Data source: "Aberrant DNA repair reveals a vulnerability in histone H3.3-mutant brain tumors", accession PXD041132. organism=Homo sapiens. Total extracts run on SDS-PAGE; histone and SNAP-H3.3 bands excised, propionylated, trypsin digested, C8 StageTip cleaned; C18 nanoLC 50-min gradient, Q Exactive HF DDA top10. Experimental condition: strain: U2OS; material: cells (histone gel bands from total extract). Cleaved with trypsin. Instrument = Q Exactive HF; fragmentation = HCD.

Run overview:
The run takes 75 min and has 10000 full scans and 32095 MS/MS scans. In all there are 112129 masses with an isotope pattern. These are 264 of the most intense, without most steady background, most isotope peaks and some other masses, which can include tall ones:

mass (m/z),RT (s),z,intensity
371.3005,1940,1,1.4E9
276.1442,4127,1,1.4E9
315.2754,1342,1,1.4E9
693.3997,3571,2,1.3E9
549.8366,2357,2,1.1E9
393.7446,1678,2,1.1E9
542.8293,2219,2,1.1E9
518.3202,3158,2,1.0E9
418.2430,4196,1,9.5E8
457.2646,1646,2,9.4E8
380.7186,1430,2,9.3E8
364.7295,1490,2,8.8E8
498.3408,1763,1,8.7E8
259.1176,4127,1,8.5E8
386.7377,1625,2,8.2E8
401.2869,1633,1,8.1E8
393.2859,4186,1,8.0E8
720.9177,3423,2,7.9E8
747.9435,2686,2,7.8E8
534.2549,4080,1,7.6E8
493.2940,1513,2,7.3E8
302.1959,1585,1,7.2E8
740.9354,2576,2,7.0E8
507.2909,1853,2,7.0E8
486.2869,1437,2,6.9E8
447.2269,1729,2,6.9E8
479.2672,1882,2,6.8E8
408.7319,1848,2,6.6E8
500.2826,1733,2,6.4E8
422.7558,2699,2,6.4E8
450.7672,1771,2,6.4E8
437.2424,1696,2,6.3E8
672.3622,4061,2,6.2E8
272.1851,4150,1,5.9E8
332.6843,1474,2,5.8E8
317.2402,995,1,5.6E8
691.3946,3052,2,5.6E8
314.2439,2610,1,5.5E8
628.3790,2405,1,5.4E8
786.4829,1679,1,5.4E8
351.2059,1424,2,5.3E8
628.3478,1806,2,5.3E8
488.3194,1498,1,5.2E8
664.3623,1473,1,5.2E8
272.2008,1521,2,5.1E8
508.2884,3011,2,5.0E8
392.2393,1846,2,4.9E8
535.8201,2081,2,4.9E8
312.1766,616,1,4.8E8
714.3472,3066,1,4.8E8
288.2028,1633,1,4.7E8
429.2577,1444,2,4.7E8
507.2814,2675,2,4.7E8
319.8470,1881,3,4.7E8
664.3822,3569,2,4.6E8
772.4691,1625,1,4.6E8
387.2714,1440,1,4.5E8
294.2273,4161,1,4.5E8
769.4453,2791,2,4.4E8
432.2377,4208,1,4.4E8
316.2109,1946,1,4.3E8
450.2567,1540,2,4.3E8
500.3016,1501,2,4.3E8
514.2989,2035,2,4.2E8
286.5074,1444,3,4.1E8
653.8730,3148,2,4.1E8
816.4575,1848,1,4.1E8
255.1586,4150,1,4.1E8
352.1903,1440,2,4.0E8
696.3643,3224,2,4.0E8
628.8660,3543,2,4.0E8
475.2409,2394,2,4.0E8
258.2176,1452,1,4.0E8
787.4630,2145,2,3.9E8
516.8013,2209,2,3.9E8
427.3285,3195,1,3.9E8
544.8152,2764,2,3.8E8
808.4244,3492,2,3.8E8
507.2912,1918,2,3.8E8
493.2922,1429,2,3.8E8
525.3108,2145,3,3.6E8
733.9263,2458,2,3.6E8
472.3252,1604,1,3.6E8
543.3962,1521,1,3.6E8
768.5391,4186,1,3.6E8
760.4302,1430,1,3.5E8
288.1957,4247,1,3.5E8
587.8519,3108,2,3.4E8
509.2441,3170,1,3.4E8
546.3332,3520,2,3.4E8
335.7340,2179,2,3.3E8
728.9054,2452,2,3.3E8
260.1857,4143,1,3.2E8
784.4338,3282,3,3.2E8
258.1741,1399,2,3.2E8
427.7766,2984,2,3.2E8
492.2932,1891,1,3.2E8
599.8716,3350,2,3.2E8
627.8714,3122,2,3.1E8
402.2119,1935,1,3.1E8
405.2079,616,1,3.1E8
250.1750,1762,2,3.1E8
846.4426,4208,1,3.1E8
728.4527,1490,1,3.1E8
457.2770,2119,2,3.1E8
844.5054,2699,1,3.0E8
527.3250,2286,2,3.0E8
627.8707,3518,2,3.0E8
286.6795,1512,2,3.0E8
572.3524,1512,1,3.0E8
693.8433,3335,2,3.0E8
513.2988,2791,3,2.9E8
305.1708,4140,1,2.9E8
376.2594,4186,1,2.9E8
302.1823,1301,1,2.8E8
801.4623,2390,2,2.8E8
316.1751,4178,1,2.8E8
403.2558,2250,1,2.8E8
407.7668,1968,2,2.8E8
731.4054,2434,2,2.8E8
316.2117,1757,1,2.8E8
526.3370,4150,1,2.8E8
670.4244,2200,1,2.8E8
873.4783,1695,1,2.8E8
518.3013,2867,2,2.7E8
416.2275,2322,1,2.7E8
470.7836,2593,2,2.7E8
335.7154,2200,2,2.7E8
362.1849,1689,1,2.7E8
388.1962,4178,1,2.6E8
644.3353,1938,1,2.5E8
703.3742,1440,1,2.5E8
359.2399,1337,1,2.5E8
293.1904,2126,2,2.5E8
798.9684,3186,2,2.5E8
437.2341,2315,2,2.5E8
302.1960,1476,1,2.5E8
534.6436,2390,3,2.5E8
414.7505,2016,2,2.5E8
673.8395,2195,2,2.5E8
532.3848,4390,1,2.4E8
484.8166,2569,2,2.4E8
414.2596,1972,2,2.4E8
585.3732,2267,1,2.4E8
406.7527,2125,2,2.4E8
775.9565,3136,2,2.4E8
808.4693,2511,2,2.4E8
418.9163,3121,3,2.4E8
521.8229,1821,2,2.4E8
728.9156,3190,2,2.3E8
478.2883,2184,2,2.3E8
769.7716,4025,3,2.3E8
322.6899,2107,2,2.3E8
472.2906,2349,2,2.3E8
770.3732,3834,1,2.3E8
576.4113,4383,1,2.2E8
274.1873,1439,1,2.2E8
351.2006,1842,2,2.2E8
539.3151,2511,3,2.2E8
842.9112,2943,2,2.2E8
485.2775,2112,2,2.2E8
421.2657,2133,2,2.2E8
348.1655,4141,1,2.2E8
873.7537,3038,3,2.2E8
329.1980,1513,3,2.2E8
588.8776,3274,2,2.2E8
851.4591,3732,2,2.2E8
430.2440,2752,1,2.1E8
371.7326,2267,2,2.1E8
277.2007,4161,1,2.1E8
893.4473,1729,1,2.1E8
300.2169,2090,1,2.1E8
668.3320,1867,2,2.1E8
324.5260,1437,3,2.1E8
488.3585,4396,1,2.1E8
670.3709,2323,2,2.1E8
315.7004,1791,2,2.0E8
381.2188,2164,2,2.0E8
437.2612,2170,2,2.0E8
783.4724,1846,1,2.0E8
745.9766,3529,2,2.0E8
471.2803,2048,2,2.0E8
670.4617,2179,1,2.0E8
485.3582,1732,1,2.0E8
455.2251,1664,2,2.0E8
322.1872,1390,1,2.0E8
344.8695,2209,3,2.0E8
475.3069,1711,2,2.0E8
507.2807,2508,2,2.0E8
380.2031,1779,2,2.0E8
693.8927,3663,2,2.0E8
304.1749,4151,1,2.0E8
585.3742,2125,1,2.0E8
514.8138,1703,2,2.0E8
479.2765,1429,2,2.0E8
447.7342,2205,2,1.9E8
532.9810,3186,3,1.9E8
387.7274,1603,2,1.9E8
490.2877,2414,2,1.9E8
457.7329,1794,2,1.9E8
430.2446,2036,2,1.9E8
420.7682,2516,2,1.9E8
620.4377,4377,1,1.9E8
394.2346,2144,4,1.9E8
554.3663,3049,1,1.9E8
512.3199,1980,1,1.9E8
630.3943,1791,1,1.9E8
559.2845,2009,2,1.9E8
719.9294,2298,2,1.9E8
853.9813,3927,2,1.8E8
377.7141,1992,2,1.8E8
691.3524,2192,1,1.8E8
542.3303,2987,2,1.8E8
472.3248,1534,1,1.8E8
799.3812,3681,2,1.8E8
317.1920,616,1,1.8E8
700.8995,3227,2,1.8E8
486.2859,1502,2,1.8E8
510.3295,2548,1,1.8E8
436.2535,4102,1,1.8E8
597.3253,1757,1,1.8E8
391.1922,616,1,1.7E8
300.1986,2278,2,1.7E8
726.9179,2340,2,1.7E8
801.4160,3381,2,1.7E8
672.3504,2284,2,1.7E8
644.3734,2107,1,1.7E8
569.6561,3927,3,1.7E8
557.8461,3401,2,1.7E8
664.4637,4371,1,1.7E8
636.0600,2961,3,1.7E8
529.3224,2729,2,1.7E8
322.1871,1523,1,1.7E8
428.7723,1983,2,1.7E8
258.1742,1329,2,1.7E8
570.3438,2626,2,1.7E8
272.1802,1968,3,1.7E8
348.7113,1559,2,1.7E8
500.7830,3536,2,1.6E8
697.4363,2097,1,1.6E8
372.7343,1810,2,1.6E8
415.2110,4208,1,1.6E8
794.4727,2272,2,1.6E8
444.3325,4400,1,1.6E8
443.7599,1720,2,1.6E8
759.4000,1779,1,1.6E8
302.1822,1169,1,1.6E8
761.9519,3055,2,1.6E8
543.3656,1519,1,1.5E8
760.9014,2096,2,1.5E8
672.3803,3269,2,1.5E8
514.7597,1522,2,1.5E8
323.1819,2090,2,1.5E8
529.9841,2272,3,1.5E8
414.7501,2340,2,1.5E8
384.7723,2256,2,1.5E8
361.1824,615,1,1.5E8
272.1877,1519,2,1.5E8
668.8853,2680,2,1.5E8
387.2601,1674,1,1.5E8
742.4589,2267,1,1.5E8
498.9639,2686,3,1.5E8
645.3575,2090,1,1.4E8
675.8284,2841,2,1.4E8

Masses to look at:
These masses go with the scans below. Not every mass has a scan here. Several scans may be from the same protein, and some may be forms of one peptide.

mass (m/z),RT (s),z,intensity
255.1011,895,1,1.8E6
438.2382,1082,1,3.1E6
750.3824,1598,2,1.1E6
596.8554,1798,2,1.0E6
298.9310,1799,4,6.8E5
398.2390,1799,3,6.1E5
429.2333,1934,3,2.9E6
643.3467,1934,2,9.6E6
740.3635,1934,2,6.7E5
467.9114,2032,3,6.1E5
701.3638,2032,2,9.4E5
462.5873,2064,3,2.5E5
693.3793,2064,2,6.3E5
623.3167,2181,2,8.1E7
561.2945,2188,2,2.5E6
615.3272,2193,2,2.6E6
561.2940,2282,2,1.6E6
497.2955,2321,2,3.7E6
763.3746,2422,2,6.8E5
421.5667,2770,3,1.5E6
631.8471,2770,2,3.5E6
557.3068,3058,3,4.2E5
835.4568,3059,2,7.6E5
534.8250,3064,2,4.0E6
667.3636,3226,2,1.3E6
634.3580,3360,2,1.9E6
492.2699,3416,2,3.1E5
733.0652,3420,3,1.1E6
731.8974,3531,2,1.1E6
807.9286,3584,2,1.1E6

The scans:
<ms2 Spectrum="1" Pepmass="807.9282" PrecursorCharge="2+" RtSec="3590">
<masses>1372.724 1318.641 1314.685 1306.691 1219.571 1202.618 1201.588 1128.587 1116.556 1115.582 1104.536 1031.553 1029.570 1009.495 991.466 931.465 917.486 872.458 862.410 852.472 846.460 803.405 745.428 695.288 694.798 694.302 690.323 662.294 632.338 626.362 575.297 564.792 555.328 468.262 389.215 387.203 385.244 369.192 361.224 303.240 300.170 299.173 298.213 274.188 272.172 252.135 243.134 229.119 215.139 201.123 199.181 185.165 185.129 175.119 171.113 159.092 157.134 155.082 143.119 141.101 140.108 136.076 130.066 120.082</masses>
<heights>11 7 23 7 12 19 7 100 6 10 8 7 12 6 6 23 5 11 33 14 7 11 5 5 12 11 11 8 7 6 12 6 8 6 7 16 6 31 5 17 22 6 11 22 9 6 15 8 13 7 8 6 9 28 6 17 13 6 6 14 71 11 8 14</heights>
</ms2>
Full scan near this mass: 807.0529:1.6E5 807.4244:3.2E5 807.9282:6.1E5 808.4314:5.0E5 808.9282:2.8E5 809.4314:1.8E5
Peak identities: y1 +R = 175.119, y2 +V = 274.188, y3 +D = 389.215, y4 +W = 575.297, y5 +D = 690.323, y6 +L = 803.405, y7 +Q = 931.465, y8 +K[Propionyl] = 1115.582, y9 +S = 1202.618, y11 +GL = 1372.724, b2 +LE = 243.134, a2 = 215.139, int. LSK[Propionyl] = 385.244, immonium W = 159.092
Candidates, best first:
1. LEGLSK[Propionyl]QLDWDVR | 90%

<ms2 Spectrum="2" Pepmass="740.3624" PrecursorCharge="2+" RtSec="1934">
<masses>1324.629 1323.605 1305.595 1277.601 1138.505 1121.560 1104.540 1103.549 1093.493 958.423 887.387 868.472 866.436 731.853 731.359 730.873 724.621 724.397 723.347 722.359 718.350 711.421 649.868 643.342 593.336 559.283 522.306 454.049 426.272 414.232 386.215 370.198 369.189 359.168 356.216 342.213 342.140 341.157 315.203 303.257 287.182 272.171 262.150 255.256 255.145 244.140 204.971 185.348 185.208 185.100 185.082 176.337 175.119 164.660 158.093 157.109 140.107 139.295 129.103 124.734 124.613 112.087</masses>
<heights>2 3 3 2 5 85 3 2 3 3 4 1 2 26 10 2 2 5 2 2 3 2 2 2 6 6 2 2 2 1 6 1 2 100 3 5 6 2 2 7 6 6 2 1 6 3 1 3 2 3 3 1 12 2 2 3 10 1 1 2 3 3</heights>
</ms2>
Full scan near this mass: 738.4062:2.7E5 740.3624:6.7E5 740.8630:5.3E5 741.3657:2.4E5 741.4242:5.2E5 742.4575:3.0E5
Peak identities: y1 +R = 175.119, y3 +YK[Propionyl] = 522.306, y4 +A = 593.336, y7 +SGE = 866.436, y10 +PGT = 1121.560, y12 +SD = 1323.605, b2 +RS = 244.140, b3 +D = 359.168, b9 = 887.387, b10 +A = 958.423, b12 +YK[Propionyl] = 1305.595, y1-18 = 157.109, y1-17 = 158.093, y2-17 = 342.213, y10-18 = 1103.549, y10-17 = 1104.540, b3-18 = 341.157, b3-17 = 342.140, prec-18(2+) = 731.359, prec-17(2+) = 731.853, immonium R-17 = 112.087
Candidates, best first:
1. RSDPGTSGEAYK[Propionyl]R | 90%

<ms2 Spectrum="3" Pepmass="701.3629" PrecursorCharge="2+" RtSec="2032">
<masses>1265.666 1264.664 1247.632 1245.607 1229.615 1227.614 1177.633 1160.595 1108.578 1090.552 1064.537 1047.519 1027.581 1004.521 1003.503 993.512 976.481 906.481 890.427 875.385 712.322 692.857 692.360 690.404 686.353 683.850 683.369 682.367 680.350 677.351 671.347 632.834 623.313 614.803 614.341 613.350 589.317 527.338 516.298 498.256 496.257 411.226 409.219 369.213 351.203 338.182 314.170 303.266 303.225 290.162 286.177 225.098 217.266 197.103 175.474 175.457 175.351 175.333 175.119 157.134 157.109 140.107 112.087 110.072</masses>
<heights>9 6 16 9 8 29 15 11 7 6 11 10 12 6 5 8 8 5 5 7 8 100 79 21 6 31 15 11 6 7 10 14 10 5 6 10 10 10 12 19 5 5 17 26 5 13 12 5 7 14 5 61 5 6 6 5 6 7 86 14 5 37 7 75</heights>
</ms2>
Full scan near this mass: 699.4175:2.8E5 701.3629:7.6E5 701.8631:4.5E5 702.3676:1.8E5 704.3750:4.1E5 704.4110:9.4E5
Peak identities: y1 +R = 175.119, y4 +PVR = 527.338, y5 +Y = 690.404, y7 +SE = 906.481, y8 +S = 993.512, y9 +A = 1064.537, y10 +L = 1177.633, y10(2+) = 589.317, y11 +S = 1264.664, y11(2+) = 632.834, b2 +HS = 225.098, b3 +L = 338.182, b4 +A = 409.219, b7 +SSE = 712.322, b8 +Y = 875.385, b11 +PVR = 1227.614, y1-18 = 157.109, y8-17 = 976.481, y9-17 = 1047.519, y10-17 = 1160.595, y11-17 = 1247.632, a2 = 197.103, prec-18(2+) = 692.360, prec-17(2+) = 692.857, immonium H = 110.072, immonium R-17 = 112.087, y11 13C = 1265.666
Candidates, best first:
1. HSLASSEYPVRR | 99%

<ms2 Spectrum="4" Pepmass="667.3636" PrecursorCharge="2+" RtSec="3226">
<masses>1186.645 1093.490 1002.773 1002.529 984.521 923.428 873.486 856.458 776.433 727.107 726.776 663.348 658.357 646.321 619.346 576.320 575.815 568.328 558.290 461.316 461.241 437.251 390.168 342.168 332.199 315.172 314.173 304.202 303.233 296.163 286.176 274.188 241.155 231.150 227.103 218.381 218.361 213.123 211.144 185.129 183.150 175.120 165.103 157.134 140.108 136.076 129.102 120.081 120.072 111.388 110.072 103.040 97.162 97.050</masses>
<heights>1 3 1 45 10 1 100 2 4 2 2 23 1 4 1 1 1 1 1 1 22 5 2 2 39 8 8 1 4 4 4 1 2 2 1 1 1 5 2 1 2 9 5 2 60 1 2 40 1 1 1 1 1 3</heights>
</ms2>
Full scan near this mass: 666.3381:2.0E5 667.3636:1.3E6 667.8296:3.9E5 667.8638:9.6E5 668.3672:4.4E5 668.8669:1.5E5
Peak identities: y1 +R = 175.120, y2 +V = 274.188, y3 +Y = 437.251, y5 +PE = 663.348, y6 +L = 776.433, y7 +P = 873.486, y8 +E = 1002.529, y9 +K[Propionyl] = 1186.645, b2 +FK[Propionyl] = 332.199, b3 +E = 461.241, b4 +P = 558.290, y5-17 = 646.321, y7-17 = 856.458, y8-18 = 984.521, b2-17 = 315.172, a2 = 304.202, prec-18(2+) = 658.357, int. PL-28 = 183.150, int. PL = 211.144, int. EP = 227.103, int. K[Propionyl]E-28 = 286.176, int. K[Propionyl]E-18 = 296.163, int. K[Propionyl]E = 314.173, int. PEY = 390.168, immonium F = 120.081, immonium Y = 136.076
Candidates, best first:
1. FK[Propionyl]EPLPEYVR | 90%

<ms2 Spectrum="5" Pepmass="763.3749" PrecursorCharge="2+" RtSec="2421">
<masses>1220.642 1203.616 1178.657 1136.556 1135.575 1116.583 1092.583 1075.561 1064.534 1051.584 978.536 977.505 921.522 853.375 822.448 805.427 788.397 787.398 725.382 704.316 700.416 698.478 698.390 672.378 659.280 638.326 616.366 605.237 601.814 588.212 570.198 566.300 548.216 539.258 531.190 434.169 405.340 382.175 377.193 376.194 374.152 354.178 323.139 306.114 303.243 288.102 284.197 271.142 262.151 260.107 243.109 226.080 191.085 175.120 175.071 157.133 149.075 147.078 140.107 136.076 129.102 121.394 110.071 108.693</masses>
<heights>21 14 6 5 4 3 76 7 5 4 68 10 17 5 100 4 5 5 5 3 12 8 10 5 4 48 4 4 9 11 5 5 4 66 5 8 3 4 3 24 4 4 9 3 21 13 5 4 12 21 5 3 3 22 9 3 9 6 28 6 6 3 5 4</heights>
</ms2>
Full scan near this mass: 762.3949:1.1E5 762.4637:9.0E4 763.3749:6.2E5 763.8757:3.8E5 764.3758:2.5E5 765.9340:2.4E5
Peak identities: y1 +R = 175.120, y2 +S = 262.151, y3 +N = 376.194, y4 +Y = 539.258, y5 +V = 638.326, y6 +K[Propionyl] = 822.448, y7 +V = 921.522, y8 +G = 978.536, y9 +N = 1092.583, y10 +Q = 1220.642, b2 +SS = 175.071, b3 +M = 306.114, b4 +Q = 434.169, b5 +N = 548.216, b6 +G = 605.237, y6-17 = 805.427, y9-17 = 1075.561, y10-17 = 1203.616, y10-18(2+) = 601.814, b3-18 = 288.102, b5-17 = 531.190, b6-17 = 588.212, a2 = 147.078, int. QN = 243.109, int. MQ = 260.107, int. NGV = 271.142, int. VK[Propionyl] = 284.197, int. MQN = 374.152, immonium Y = 136.076
Candidates, best first:
1. SSMQNGVK[Propionyl]VYNSR | 90%

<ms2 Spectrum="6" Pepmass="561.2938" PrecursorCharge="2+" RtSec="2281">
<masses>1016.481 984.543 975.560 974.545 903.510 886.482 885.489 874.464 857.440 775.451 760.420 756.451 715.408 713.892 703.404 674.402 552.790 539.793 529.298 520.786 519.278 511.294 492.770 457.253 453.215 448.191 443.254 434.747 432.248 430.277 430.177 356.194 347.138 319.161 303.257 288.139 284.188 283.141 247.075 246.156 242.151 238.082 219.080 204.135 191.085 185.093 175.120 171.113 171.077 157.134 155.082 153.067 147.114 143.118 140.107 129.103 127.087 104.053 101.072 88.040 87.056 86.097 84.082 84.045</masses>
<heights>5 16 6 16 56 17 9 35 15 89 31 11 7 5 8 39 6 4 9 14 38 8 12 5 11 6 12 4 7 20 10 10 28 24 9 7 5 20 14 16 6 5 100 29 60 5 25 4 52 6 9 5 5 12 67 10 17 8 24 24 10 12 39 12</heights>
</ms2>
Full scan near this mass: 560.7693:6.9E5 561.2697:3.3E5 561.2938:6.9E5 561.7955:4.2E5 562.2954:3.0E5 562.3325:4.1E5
Peak identities: y1 +R = 175.120, y2 +A = 246.156, y3 +K[Propionyl] = 430.277, y5 +IM = 674.402, y6 +T = 775.451, y7 +Q = 903.510, y8 +A = 974.545, b2 +M[Oxidation]A = 219.080, b3 +Q = 347.138, b4 +T = 448.191, y7-17 = 886.482, y7-18(2+) = 443.254, b2-64 = 155.082, b3-64 = 283.141, b4-18 = 430.177, a2 = 191.085, prec-64(2+) = 529.298, immonium Q-17 = 84.045, immonium L/I = 86.097, immonium Q = 101.072, immonium M = 104.053
Candidates, best first:
1. M[Oxidation]AQTIMK[Propionyl]AR | 90%

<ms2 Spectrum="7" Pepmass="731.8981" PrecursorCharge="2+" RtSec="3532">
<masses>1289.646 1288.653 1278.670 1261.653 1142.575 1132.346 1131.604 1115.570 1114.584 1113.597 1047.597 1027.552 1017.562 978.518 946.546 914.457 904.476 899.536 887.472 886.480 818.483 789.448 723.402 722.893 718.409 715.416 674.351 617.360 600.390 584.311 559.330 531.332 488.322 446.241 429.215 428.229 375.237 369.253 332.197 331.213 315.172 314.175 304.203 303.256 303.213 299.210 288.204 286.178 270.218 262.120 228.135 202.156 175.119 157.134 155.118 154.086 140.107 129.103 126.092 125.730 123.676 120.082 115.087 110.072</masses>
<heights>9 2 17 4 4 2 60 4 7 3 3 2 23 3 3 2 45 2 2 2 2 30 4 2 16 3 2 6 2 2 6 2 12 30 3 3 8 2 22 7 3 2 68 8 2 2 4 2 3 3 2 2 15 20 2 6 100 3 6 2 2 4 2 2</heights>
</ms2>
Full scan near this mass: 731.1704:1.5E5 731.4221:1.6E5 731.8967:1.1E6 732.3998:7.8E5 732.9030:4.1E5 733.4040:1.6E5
Peak identities: y1 +R = 175.119, y2 +I = 288.204, y3 +S = 375.237, y4 +L = 488.322, y5 +E = 617.360, y6 +T = 718.409, y7 +A = 789.448, y8 +D = 904.476, y9 +L = 1017.562, y10 +N = 1131.604, y11 +F = 1278.670, b2 +K[Propionyl]F = 332.197, b3 +N = 446.241, b4 +L = 559.330, b5 +D = 674.351, y10-18 = 1113.597, y10-17 = 1114.584, y11-17 = 1261.653, b2-17 = 315.172, b3-18 = 428.229, b3-17 = 429.215, a1 = 157.134, a2 = 304.203, a4 = 531.332, prec-18(2+) = 722.893, int. NL = 228.135, int. FN = 262.120, immonium F = 120.082
Candidates, best first:
1. K[Propionyl]FNLDATELSIR | 90%

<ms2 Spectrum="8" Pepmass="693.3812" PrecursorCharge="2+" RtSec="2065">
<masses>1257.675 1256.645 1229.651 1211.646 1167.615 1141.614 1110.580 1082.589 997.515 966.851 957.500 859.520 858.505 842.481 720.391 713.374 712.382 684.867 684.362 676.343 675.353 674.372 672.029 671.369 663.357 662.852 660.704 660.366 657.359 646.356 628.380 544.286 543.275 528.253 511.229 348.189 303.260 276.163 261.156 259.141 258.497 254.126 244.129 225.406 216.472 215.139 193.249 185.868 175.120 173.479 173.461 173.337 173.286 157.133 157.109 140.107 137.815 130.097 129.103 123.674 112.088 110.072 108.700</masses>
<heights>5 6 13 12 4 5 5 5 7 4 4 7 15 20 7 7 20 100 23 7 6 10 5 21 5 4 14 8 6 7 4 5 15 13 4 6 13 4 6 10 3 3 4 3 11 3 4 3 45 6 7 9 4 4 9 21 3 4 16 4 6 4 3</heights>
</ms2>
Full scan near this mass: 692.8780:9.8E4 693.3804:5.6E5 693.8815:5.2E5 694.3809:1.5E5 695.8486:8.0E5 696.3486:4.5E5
Peak identities: y1 +R = 175.120, y2 +T = 276.163, y6 = 674.372, y7 +K[Propionyl] = 858.505, y10 +NQE = 1229.651, b4 = 528.253, b5 +K[Propionyl] = 712.382, b8 +PST = 997.515, b9 +L = 1110.580, b10 +T = 1211.646, y1-18 = 157.109, y2-17 = 259.141, y6-17 = 657.359, b2-17 = 254.126, b4-17 = 511.229, prec-18(2+) = 684.362, prec-17(2+) = 684.867, int. TL = 215.139, immonium R-17 = 112.088
Candidates, best first:
1. RNQEK[Propionyl]PSTLTR | 90%

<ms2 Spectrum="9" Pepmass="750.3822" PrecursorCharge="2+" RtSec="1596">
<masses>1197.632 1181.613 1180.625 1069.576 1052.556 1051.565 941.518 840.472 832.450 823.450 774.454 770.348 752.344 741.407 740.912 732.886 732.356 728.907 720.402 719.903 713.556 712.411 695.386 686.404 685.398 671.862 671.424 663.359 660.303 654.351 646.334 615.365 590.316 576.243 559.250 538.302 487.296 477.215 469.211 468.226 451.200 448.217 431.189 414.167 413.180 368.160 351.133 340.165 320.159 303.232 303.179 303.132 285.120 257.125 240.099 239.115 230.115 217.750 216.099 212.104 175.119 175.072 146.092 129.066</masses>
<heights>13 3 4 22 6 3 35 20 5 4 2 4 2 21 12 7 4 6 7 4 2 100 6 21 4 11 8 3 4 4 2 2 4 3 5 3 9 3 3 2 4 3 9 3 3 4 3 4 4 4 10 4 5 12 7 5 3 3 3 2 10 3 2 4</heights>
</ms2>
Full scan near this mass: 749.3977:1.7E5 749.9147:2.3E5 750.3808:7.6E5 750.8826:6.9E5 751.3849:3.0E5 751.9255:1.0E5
Peak identities: y1 +R = 175.119, y2 +Q = 303.179, y3 +K[Propionyl] = 487.296, y4 +Q = 615.365, y5 +P = 712.411, y6 +Q = 840.472, y7 +T = 941.518, y8 +Q = 1069.576, y9 +Q = 1197.632, y10(2+) +Q = 663.359, b2 +SS = 175.072, b3 +Q = 303.132, b4 +Q = 431.189, b5 +Q = 559.250, b6 +T = 660.303, y5-17 = 695.386, y6-17 = 823.450, y8-18 = 1051.565, y8-17 = 1052.556, y9-17 = 1180.625, y9-18(2+) = 590.316, y10-18(2+) = 654.351, b3-18 = 285.120, b4-18 = 413.180, b4-17 = 414.167, b7-18 = 770.348, int. QT-18 = 212.104, int. SQ = 216.099, int. QT = 230.115, int. QQ = 257.125, int. QPQK[Propionyl] = 538.302
Candidates, best first:
1. SSQQQTQPQK[Propionyl]QR | 90%

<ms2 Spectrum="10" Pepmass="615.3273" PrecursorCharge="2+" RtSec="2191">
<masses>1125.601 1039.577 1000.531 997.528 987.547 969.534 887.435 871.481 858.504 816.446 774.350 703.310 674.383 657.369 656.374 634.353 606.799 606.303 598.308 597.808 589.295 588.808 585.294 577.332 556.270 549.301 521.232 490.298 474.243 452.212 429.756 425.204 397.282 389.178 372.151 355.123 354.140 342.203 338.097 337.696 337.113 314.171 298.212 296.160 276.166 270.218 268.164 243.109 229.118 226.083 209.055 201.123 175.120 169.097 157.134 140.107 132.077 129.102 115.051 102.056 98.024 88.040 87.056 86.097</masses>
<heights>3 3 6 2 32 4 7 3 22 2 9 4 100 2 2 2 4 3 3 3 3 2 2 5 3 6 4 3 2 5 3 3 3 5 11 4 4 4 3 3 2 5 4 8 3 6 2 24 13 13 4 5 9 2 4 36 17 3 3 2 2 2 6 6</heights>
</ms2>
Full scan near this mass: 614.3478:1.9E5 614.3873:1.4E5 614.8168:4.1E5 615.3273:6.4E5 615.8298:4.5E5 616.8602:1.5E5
Compared with scan 8, the neutral mass is about 156.11 Da lighter. Shared peaks include that scan's y1, y2, y6 and y7. Shifted by that mass: that scan's b4 to 372.151 (b3 here), b5 to 556.270 (b4 here).
Peak identities: y1 +R = 175.120, y2 +T = 276.166, y4 +TL = 490.298, y5 +S = 577.332, y6 +P = 674.383, y6(2+) = 337.696, y7 +K[Propionyl] = 858.504, y7(2+) = 429.756, y8 +E = 987.547, b2 +NQ = 243.109, b3 +E = 372.151, b4 +K[Propionyl] = 556.270, y6-18 = 656.374, y8-18 = 969.534, y9-18(2+) = 549.301, b2-17 = 226.083, b3-18 = 354.140, b3-17 = 355.123, a1 = 87.056, int. EK[Propionyl]-18 = 296.160, int. EK[Propionyl] = 314.171, immonium L/I = 86.097, immonium E = 102.056
Candidates, best first:
1. NQEK[Propionyl]PSTLTR | 90%

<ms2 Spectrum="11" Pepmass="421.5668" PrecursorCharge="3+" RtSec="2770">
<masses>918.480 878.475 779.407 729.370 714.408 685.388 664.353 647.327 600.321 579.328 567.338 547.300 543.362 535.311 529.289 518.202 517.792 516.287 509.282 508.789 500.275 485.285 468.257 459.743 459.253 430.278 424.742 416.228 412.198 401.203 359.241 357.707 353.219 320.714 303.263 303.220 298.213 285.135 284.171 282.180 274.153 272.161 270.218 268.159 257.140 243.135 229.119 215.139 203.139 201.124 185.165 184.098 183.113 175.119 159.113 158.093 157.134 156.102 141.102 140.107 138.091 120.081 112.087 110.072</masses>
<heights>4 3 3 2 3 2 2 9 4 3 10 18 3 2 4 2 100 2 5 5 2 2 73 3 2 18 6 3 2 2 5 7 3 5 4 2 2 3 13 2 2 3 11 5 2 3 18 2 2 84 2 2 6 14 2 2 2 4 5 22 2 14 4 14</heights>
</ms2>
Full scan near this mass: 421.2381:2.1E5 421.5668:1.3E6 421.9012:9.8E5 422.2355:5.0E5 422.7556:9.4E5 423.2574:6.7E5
Peak identities: y1 +R = 175.119, y4 +GFR = 535.311, y4(2+) = 268.159, y5 +E = 664.353, y6(2+) +K[Propionyl] = 424.742, y7(2+) +S = 468.257, y8(2+) +V = 517.792, b2 +DL = 229.119, y1-17 = 158.093, y5-17 = 647.327, y6-17(2+) = 416.228, y7-17 = 918.480, y7-18(2+) = 459.253, y7-17(2+) = 459.743, y8-18(2+) = 508.789, y8-17(2+) = 509.282, a2 = 201.124, int. SK[Propionyl] = 272.161, int. SK[Propionyl]E = 401.203, int. VSK[Propionyl]E = 500.275, immonium R-17 = 112.087, immonium F = 120.081
Candidates, best first:
1. DLVSK[Propionyl]EGFRR | 90%

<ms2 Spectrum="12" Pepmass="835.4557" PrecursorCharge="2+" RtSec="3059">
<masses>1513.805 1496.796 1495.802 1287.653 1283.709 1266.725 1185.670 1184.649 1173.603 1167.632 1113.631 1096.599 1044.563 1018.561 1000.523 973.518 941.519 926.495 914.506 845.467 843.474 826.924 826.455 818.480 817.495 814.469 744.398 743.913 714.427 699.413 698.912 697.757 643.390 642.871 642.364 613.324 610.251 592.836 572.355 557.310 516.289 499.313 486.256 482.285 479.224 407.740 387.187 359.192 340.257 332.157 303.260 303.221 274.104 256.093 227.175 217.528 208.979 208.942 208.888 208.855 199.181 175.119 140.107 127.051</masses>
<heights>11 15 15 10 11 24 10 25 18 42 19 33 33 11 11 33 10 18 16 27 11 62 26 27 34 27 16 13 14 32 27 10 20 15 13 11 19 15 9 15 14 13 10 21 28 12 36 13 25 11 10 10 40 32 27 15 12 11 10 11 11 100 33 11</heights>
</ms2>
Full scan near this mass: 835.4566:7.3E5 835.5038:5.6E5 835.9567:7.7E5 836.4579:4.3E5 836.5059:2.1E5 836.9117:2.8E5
Peak identities: y1 +R = 175.119, y4 +PAR = 499.313, y6 +K[Propionyl]M = 814.469, y9 +GLE = 1113.631, y9(2+) = 557.310, y10 +A = 1184.649, y10(2+) = 592.836, y11 +V = 1283.709, y11(2+) = 642.364, y12(2+) +I = 698.912, b3 +GSE = 274.104, b4 +I = 387.187, b5 +V = 486.256, b14 = 1495.802, y4-17 = 482.285, y5-17 = 613.324, y7-17 = 926.495, y9-17 = 1096.599, y10-17 = 1167.632, b2-18 = 127.051, b3-18 = 256.093, a4 = 359.192, prec-18(2+) = 826.455, y11(2+) 13C = 642.871, y12(2+) 13C = 699.413, b14 13C = 1496.796
Candidates, best first:
1. GSEIVAGLEK[Propionyl]MPARR | 90%

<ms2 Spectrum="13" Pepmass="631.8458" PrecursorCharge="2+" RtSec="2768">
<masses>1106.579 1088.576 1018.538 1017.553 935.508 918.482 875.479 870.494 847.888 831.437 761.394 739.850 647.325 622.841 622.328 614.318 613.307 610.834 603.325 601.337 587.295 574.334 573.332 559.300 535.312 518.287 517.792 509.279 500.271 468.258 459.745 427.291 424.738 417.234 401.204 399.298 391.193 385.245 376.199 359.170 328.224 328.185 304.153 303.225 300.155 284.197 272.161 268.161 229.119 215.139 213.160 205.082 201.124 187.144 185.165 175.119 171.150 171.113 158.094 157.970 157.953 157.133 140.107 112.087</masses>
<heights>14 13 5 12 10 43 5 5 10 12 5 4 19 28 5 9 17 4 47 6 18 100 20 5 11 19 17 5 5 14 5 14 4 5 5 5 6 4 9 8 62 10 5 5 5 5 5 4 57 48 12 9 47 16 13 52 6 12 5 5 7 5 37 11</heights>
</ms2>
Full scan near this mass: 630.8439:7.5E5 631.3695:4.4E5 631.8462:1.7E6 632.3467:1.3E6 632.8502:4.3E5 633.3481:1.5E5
Same neutral mass as scan 11, at another charge and at about the same time. The peaks in common include scan 11's b2, y1, y4, y6(2+), y7(2+) and y8(2+).
Peak identities: y1 +R = 175.119, y4 +GFR = 535.312, y6(2+) +K[Propionyl]E = 424.738, y7 +S = 935.508, y7(2+) = 468.258, y8(2+) +V = 517.792, y9(2+) +L = 574.334, b2 +DL = 229.119, b3 +V = 328.185, b9 = 1088.576, y1-17 = 158.094, y4-17 = 518.287, y5-17 = 647.325, y7-17 = 918.482, y7-17(2+) = 459.745, y8-17 = 1017.553, y8-17(2+) = 509.279, a2 = 201.124, prec-18(2+) = 622.841, int. LV-28 = 185.165, int. LV = 213.160, int. SK[Propionyl] = 272.161, int. SK[Propionyl]E = 401.204, int. VSK[Propionyl]E = 500.271, immonium R-17 = 112.087
Candidates, best first:
1. DLVSK[Propionyl]EGFRR | 90%

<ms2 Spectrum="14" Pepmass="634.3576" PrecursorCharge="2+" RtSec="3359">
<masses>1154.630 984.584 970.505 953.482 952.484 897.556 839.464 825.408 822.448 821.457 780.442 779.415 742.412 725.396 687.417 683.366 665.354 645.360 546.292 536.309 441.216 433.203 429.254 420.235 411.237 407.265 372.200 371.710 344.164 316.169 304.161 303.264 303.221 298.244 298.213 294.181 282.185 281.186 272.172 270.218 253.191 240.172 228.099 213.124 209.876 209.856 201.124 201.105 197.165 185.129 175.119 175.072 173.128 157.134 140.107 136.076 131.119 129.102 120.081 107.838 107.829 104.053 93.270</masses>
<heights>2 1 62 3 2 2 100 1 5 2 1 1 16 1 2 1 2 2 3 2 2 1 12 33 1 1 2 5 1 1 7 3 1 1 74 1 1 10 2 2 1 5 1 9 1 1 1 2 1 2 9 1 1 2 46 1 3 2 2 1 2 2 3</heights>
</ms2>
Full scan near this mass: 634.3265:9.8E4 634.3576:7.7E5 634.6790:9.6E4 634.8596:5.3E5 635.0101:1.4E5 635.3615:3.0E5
Peak identities: y1 +R = 175.119, y2 +E = 304.161, y3 +E = 433.203, y4 +L = 546.292, y5 +V = 645.360, y6 +P = 742.412, y6(2+) = 371.710, y7 +P = 839.464, y7(2+) = 420.235, y8 +M = 970.505, y9 +K[Propionyl] = 1154.630, b2 +LK[Propionyl] = 298.213, b3 +M = 429.254, y7-18 = 821.457, y8-17 = 953.482, b2-17 = 281.186, a2 = 270.218, int. PPV = 294.181, int. K[Propionyl]M = 316.169, int. PPVL = 407.265, int. PPVLE = 536.309, int. PPVLEE = 665.354, immonium M = 104.053
Candidates, best first:
1. LK[Propionyl]MPPVLEER | 90%

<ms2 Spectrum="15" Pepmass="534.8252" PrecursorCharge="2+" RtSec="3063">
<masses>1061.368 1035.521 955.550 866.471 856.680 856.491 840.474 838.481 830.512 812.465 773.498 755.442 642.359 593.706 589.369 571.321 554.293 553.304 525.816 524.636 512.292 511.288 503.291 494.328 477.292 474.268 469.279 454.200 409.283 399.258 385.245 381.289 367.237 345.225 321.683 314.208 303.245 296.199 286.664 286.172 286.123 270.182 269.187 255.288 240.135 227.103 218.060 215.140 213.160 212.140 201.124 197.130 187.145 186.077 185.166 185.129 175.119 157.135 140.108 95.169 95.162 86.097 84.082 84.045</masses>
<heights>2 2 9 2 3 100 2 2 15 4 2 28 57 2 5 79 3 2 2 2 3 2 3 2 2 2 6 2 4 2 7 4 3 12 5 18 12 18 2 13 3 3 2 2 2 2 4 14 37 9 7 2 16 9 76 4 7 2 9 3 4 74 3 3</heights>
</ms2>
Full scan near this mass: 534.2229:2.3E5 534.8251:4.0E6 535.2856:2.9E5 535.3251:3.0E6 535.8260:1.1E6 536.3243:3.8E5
Peak identities: y1 +R = 175.119, y3 +LG = 345.225, y4 +E = 474.268, y5 +P = 571.321, y6 +A = 642.359, y6(2+) = 321.683, y7 +L = 755.442, y8 +T = 856.491, b2 +IV = 213.160, b3 +T = 314.208, y5-17 = 554.293, y8-18 = 838.481, y9-18(2+) = 469.279, b3-18 = 296.199, b4-18 = 409.283, a2 = 185.166, prec-18(2+) = 525.816, int. LA-28 = 157.135, int. LA = 185.129, int. TL-28 = 187.145, int. TL-18 = 197.130, int. VT = 201.124, int. TL = 215.140, int. PE = 227.103, int. VTLA = 385.245, immonium E-18 = 84.045, immonium L/I = 86.097
Candidates, best first:
1. IVTLAPELGR | 99%

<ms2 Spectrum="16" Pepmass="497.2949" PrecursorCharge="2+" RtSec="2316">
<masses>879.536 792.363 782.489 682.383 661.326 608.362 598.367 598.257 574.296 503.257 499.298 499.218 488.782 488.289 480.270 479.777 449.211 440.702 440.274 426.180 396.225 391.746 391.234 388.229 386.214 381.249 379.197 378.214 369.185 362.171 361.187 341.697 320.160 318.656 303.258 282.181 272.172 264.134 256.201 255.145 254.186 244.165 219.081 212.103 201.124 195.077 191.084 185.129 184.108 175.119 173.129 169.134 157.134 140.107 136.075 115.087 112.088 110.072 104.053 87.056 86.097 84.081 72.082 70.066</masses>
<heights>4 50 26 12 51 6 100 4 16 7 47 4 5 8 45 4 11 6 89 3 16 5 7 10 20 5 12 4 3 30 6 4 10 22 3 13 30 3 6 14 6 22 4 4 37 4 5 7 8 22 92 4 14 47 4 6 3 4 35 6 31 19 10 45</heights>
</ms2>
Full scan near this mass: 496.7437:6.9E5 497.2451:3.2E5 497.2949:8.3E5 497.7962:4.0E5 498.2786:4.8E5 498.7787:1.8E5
Peak identities: y1 +R = 175.119, y2 +P = 272.172, y3 +N = 386.214, y4 +L = 499.298, y5 +V = 598.367, y6 +K[Propionyl] = 782.489, y6(2+) = 391.746, y7 +P = 879.536, y7(2+) = 440.274, b2 +NP = 212.103, b3 +K[Propionyl] = 396.225, y2-17 = 255.145, y3-17 = 369.185, b2-17 = 195.077, b3-18 = 378.214, b3-17 = 379.197, a1 = 87.056, a2 = 184.108, prec-18(2+) = 488.289, prec-17(2+) = 488.782, int. PK[Propionyl]-28 = 254.186, int. PK[Propionyl] = 282.181, int. PK[Propionyl]V = 381.249, immonium P = 70.066, immonium V = 72.082, immonium L/I = 86.097, immonium R-17 = 112.088
Candidates, best first:
1. NPK[Propionyl]VLNPR | 90%

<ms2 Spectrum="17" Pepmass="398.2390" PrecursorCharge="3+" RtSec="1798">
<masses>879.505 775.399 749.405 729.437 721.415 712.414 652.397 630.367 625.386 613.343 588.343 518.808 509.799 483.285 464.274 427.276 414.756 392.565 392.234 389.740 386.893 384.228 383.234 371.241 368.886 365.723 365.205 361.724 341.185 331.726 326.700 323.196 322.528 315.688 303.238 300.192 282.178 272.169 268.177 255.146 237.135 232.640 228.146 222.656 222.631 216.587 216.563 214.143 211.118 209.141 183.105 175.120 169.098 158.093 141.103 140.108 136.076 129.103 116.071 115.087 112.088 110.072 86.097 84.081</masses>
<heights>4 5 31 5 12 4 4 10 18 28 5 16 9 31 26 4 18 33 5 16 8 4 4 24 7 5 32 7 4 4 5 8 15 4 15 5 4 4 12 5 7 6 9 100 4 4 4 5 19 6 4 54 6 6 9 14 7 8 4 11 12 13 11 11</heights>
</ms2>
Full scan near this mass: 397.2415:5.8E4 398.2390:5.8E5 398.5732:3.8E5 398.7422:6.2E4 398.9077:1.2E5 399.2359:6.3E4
Peak identities: y1 +R = 175.120, y3(2+) +IR = 222.656, y5 +GE = 630.367, y5(2+) = 315.688, y6 +V = 729.437, y7(2+) +V = 414.756, y8(2+) +H = 483.285, y8(3+) = 322.528, b2 +AR = 228.146, b3 +H = 365.205, b3(2+) = 183.105, b4 +V = 464.274, b4(2+) = 232.640, b5(2+) +V = 282.178, b7 +GE = 749.405, b9(2+) +IR = 509.799, y1-17 = 158.093, y3-17 = 427.276, y3-17(2+) = 214.143, y5-17 = 613.343, y6-17 = 712.414, b2-17 = 211.118, a7 = 721.415, prec-18(3+) = 392.234, prec-17(3+) = 392.565, int. HV-28 = 209.141, int. HV = 237.135, immonium L/I = 86.097, immonium H = 110.072, immonium R-17 = 112.088
Candidates, best first:
1. ARHVVGEIRR | 99%

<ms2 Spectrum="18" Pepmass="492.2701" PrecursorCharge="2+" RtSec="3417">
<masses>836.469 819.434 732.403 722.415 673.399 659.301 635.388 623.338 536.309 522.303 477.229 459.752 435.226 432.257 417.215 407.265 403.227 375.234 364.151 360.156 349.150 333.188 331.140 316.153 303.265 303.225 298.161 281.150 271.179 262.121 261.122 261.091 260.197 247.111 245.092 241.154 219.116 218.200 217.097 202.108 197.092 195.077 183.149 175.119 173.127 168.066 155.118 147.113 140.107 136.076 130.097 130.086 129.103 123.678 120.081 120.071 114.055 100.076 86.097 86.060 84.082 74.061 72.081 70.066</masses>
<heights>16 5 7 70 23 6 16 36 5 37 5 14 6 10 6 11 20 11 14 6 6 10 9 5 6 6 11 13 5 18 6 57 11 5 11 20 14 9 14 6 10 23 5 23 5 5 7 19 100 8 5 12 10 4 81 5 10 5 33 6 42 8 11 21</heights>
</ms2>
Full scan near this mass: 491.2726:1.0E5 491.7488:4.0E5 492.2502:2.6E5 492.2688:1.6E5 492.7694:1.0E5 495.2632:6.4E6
Peak identities: y1 +R = 175.119, y3 +SL = 375.234, y4 +F = 522.303, y5 +L = 635.388, y6 +S = 722.415, y7 +N = 836.469, b2 +FN = 262.121, b3 +S = 349.150, y2-17 = 271.179, y7-17 = 819.434, b2-17 = 245.092, b3-18 = 331.140, int. SLFS = 435.226, immonium L/I = 86.097, immonium F = 120.081
Candidates, best first:
1. FNSLFSLR | 99%

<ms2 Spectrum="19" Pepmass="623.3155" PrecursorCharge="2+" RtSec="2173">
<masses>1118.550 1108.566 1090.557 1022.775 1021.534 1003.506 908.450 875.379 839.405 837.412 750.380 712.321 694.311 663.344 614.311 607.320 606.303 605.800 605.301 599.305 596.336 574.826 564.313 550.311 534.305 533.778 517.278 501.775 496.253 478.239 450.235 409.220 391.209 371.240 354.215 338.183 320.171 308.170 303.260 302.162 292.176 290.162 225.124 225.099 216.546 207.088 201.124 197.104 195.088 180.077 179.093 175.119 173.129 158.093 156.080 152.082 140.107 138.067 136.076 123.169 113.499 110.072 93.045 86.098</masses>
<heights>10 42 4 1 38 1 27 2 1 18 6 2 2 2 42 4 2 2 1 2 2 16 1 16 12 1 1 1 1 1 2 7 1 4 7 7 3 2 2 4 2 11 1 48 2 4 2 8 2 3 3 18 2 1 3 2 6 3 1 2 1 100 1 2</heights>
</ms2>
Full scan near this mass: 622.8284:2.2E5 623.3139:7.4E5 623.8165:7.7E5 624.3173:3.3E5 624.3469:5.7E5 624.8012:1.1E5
Compared with scan 3, this peptide measures about 156.09 Da lighter. Shared peaks include scan 3's b2, b3, b4, b7 and y1. Shifted by that mass: scan 3's y4 to 371.240 (y3 here), y5 to 534.305 (y4 here), y7 to 750.380 (y6 here), y8 to 837.412 (y7 here), y9 to 908.450 (y8 here).
Peak identities: y1 +R = 175.119, y3 +PV = 371.240, y4 +Y = 534.305, y5 +E = 663.344, y6 +S = 750.380, y7 +S = 837.412, y8 +A = 908.450, y9 +L = 1021.534, y10 +S = 1108.566, b2 +HS = 225.099, b3 +L = 338.183, b4 +A = 409.220, b5 +S = 496.253, b7 +SE = 712.321, y1-17 = 158.093, y3-17 = 354.215, y4-17 = 517.278, y10-18 = 1090.557, b2-18 = 207.088, b3-18 = 320.171, b4-18 = 391.209, b5-18 = 478.239, b7-18 = 694.311, a2 = 197.104, prec-18(2+) = 614.311, int. SL-28 = 173.129, int. SL = 201.124, immonium L/I = 86.098, immonium H = 110.072, immonium Y = 136.076
Candidates, best first:
1. HSLASSEYPVR | 99%

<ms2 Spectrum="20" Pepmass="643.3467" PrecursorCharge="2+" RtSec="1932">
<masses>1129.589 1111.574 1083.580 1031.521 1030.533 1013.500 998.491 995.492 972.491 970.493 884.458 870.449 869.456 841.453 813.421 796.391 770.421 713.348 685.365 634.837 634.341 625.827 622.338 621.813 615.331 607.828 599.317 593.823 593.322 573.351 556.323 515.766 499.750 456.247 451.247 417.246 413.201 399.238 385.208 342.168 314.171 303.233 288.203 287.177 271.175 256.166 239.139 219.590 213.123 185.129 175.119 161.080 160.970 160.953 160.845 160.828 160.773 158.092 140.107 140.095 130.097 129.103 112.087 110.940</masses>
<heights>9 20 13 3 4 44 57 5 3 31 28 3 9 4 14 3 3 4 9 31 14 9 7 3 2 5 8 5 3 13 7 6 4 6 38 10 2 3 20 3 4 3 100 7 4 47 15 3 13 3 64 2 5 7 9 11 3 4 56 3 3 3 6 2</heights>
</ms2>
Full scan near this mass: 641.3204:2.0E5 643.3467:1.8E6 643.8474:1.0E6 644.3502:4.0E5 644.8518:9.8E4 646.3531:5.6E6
Peak identities: y1 +R = 175.119, y2 +L = 288.203, y3 +E = 417.246, y4 +R = 573.351, y7(2+) +AQE = 451.247, y8 +E = 1030.533, y8(2+) = 515.766, y9(2+) +K[Propionyl] = 607.828, b2 +AK[Propionyl] = 256.166, b3 +E = 385.208, b4 +A = 456.247, b6 +QE = 713.348, b7 +R = 869.456, b8 +E = 998.491, b8(2+) = 499.750, b9 +L = 1111.574, y1-17 = 158.092, y2-17 = 271.175, y3-18 = 399.238, y4-17 = 556.323, y5-17 = 685.365, y6-17 = 813.421, y7-17 = 884.458, y8-17 = 1013.500, y9-17(2+) = 599.317, b2-17 = 239.139, a7 = 841.453, a8 = 970.493, a9 = 1083.580, prec-18(2+) = 634.341, prec-17(2+) = 634.837, int. K[Propionyl]E = 314.171, immonium R-17 = 112.087
Candidates, best first:
1. AK[Propionyl]EAQERELR | 90%

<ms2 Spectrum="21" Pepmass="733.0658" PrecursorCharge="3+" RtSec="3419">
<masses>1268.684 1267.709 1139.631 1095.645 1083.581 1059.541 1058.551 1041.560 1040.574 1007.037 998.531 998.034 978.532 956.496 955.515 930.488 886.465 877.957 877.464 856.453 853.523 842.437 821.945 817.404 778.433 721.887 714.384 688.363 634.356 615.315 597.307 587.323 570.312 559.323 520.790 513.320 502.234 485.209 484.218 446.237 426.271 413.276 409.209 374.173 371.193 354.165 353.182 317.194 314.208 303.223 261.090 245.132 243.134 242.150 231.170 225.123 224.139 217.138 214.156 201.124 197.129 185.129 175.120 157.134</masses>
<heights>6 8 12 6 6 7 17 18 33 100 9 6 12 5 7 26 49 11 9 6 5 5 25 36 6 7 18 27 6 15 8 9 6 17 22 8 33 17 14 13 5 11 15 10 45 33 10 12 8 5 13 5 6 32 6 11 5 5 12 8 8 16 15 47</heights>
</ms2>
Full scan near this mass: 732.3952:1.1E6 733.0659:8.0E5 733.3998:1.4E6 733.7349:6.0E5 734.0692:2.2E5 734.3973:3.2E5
Peak identities: y1 +R = 175.120, y3 +AA = 317.194, y4 +E = 446.237, y5 +L = 559.323, y6 +E = 688.363, y7 +E = 817.404, y7(2+) = 409.209, y8 +L = 930.488, y9 +Q = 1058.551, y12(2+) +REV = 721.887, y13(2+) +L = 778.433, y14(2+) +S = 821.945, y15(2+) +E = 886.465, y16(2+) +K[Propionyl] = 978.532, y17(2+) +G = 1007.037, b2 +AL = 185.129, b3 +G = 242.150, b4 +K[Propionyl] = 426.271, b9 = 1040.574, b9(2+) = 520.790, b10 +V = 1139.631, b11 +Q = 1267.709, b11(2+) = 634.356, y10-18(2+) = 570.312, y15-18(2+) = 877.464, y15-17(2+) = 877.957, y17-18(2+) = 998.034, y17-17(2+) = 998.531, b3-18 = 224.139, a2 = 157.134, a3 = 214.156, int. SL = 201.124, int. LE-18 = 225.123, int. LE = 243.134, int. GK[Propionyl]E-18 = 353.182, int. GK[Propionyl]E = 371.193
Candidates, best first:
1. ALGK[Propionyl]ESLREVQLEELEAAR | 90%

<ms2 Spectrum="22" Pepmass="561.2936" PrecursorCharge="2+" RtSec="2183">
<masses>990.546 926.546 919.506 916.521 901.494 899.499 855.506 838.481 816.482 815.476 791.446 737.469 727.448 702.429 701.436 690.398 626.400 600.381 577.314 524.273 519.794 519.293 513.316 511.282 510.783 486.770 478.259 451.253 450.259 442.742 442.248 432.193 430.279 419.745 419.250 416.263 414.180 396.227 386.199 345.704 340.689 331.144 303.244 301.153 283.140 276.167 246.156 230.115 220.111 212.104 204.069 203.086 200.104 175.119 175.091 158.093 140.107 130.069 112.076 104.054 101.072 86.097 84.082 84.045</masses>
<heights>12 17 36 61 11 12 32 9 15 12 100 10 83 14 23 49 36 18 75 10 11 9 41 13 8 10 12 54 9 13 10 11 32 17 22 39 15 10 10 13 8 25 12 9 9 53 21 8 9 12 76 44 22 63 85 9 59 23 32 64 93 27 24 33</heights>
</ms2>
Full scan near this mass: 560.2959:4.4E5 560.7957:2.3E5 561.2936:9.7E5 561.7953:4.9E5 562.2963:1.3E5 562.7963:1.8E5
Same precursor as scan 6, but 2 min earlier. A modification may sit on another residue here, which would move the fragments between the two sites. Shared peaks include that scan's y1, y2 and y3.
Peak identities: y1 +R = 175.119, y2 +A = 246.156, y3 +K[Propionyl] = 430.279, y4 +M[Oxidation] = 577.314, y5 +I = 690.398, y5(2+) = 345.704, y6 +T = 791.446, y6(2+) = 396.227, y7 +Q = 919.506, y8 +A = 990.546, b2 +MA = 203.086, b3 +Q = 331.144, b4 +T = 432.193, y1-17 = 158.093, y4-64 = 513.316, y5-64 = 626.400, y6-64 = 727.448, y7-64 = 855.506, y7-18 = 901.494, y7-18(2+) = 451.253, y8-64 = 926.546, y8-18(2+) = 486.770, b4-18 = 414.180, a2 = 175.091, int. AQ = 200.104, int. QT-18 = 212.104, int. QT = 230.115, int. AQT-18 = 283.140, int. AQT = 301.153, immonium Q-17 = 84.045, immonium L/I = 86.097, immonium Q = 101.072, immonium M = 104.054
Candidates, best first:
1. MAQTIM[Oxidation]K[Propionyl]AR | 90%

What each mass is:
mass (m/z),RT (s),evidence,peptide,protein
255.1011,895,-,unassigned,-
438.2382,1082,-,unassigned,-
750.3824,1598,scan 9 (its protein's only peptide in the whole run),SSQQQTQPQK[Propionyl]QR,CCAR1 (rests on one peptide)
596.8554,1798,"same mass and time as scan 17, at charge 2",ARHVVGEIRR,GALK1
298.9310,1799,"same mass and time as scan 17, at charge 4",ARHVVGEIRR,GALK1
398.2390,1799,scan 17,ARHVVGEIRR,GALK1
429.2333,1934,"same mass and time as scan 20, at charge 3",AK[Propionyl]EAQERELR,LRRC59
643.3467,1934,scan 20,AK[Propionyl]EAQERELR,LRRC59
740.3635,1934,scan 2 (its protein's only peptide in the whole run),RSDPGTSGEAYK[Propionyl]R,PARL (rests on one peptide)
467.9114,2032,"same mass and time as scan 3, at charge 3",HSLASSEYPVRR,GALK1
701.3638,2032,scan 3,HSLASSEYPVRR,GALK1
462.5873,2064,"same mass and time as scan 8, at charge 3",RNQEK[Propionyl]PSTLTR,CERS6
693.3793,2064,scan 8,RNQEK[Propionyl]PSTLTR,CERS6
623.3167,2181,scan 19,HSLASSEYPVR,GALK1
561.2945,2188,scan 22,MAQTIM[Oxidation]K[Propionyl]AR,ATP6V1D
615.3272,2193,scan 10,NQEK[Propionyl]PSTLTR,CERS6
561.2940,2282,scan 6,M[Oxidation]AQTIMK[Propionyl]AR,ATP6V1D
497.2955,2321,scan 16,NPK[Propionyl]VLNPR,NOB1
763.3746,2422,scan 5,SSMQNGVK[Propionyl]VYNSR,DSCC1
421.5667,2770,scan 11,DLVSK[Propionyl]EGFRR,GALK1
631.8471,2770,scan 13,DLVSK[Propionyl]EGFRR,GALK1
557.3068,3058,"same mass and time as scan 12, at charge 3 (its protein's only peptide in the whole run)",GSEIVAGLEK[Propionyl]MPARR,GRN (rests on one peptide)
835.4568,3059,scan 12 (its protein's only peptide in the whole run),GSEIVAGLEK[Propionyl]MPARR,GRN (rests on one peptide)
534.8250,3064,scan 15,IVTLAPELGR,AMDHD2
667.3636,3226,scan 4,FK[Propionyl]EPLPEYVR,NOB1
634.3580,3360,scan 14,LK[Propionyl]MPPVLEER,MRPS22
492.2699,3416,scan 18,FNSLFSLR,DSCC1
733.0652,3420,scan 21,ALGK[Propionyl]ESLREVQLEELEAAR,GALK1
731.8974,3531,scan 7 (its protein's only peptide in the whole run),K[Propionyl]FNLDATELSIR,STX6 (rests on one peptide)
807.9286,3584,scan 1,LEGLSK[Propionyl]QLDWDVR,CERS6

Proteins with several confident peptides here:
- Scans 1, 8 and 10: 3 peptides of Ceramide synthase 6 (CERS6, Q6ZMG9). These scans cover residues 99-111 and 121-131 of its 384 residues.
- Scans 3, 11, 13, 17, 19 and 21: 5 peptides of Galactokinase (GALK1, P51570). These scans cover residues 229-240 and 249-287 of its 392 residues.
- Scans 4 and 16: 2 peptides of RNA-binding protein NOB1 (NOB1, Q9ULX3). These scans cover residues 55-64 and 313-320 of its 412 residues.
- Scans 5 and 18: 2 peptides of Sister chromatid cohesion protein DCC1 (DSCC1, Q9BVC3). These scans cover residues 338-345 and 377-389 of its 393 residues.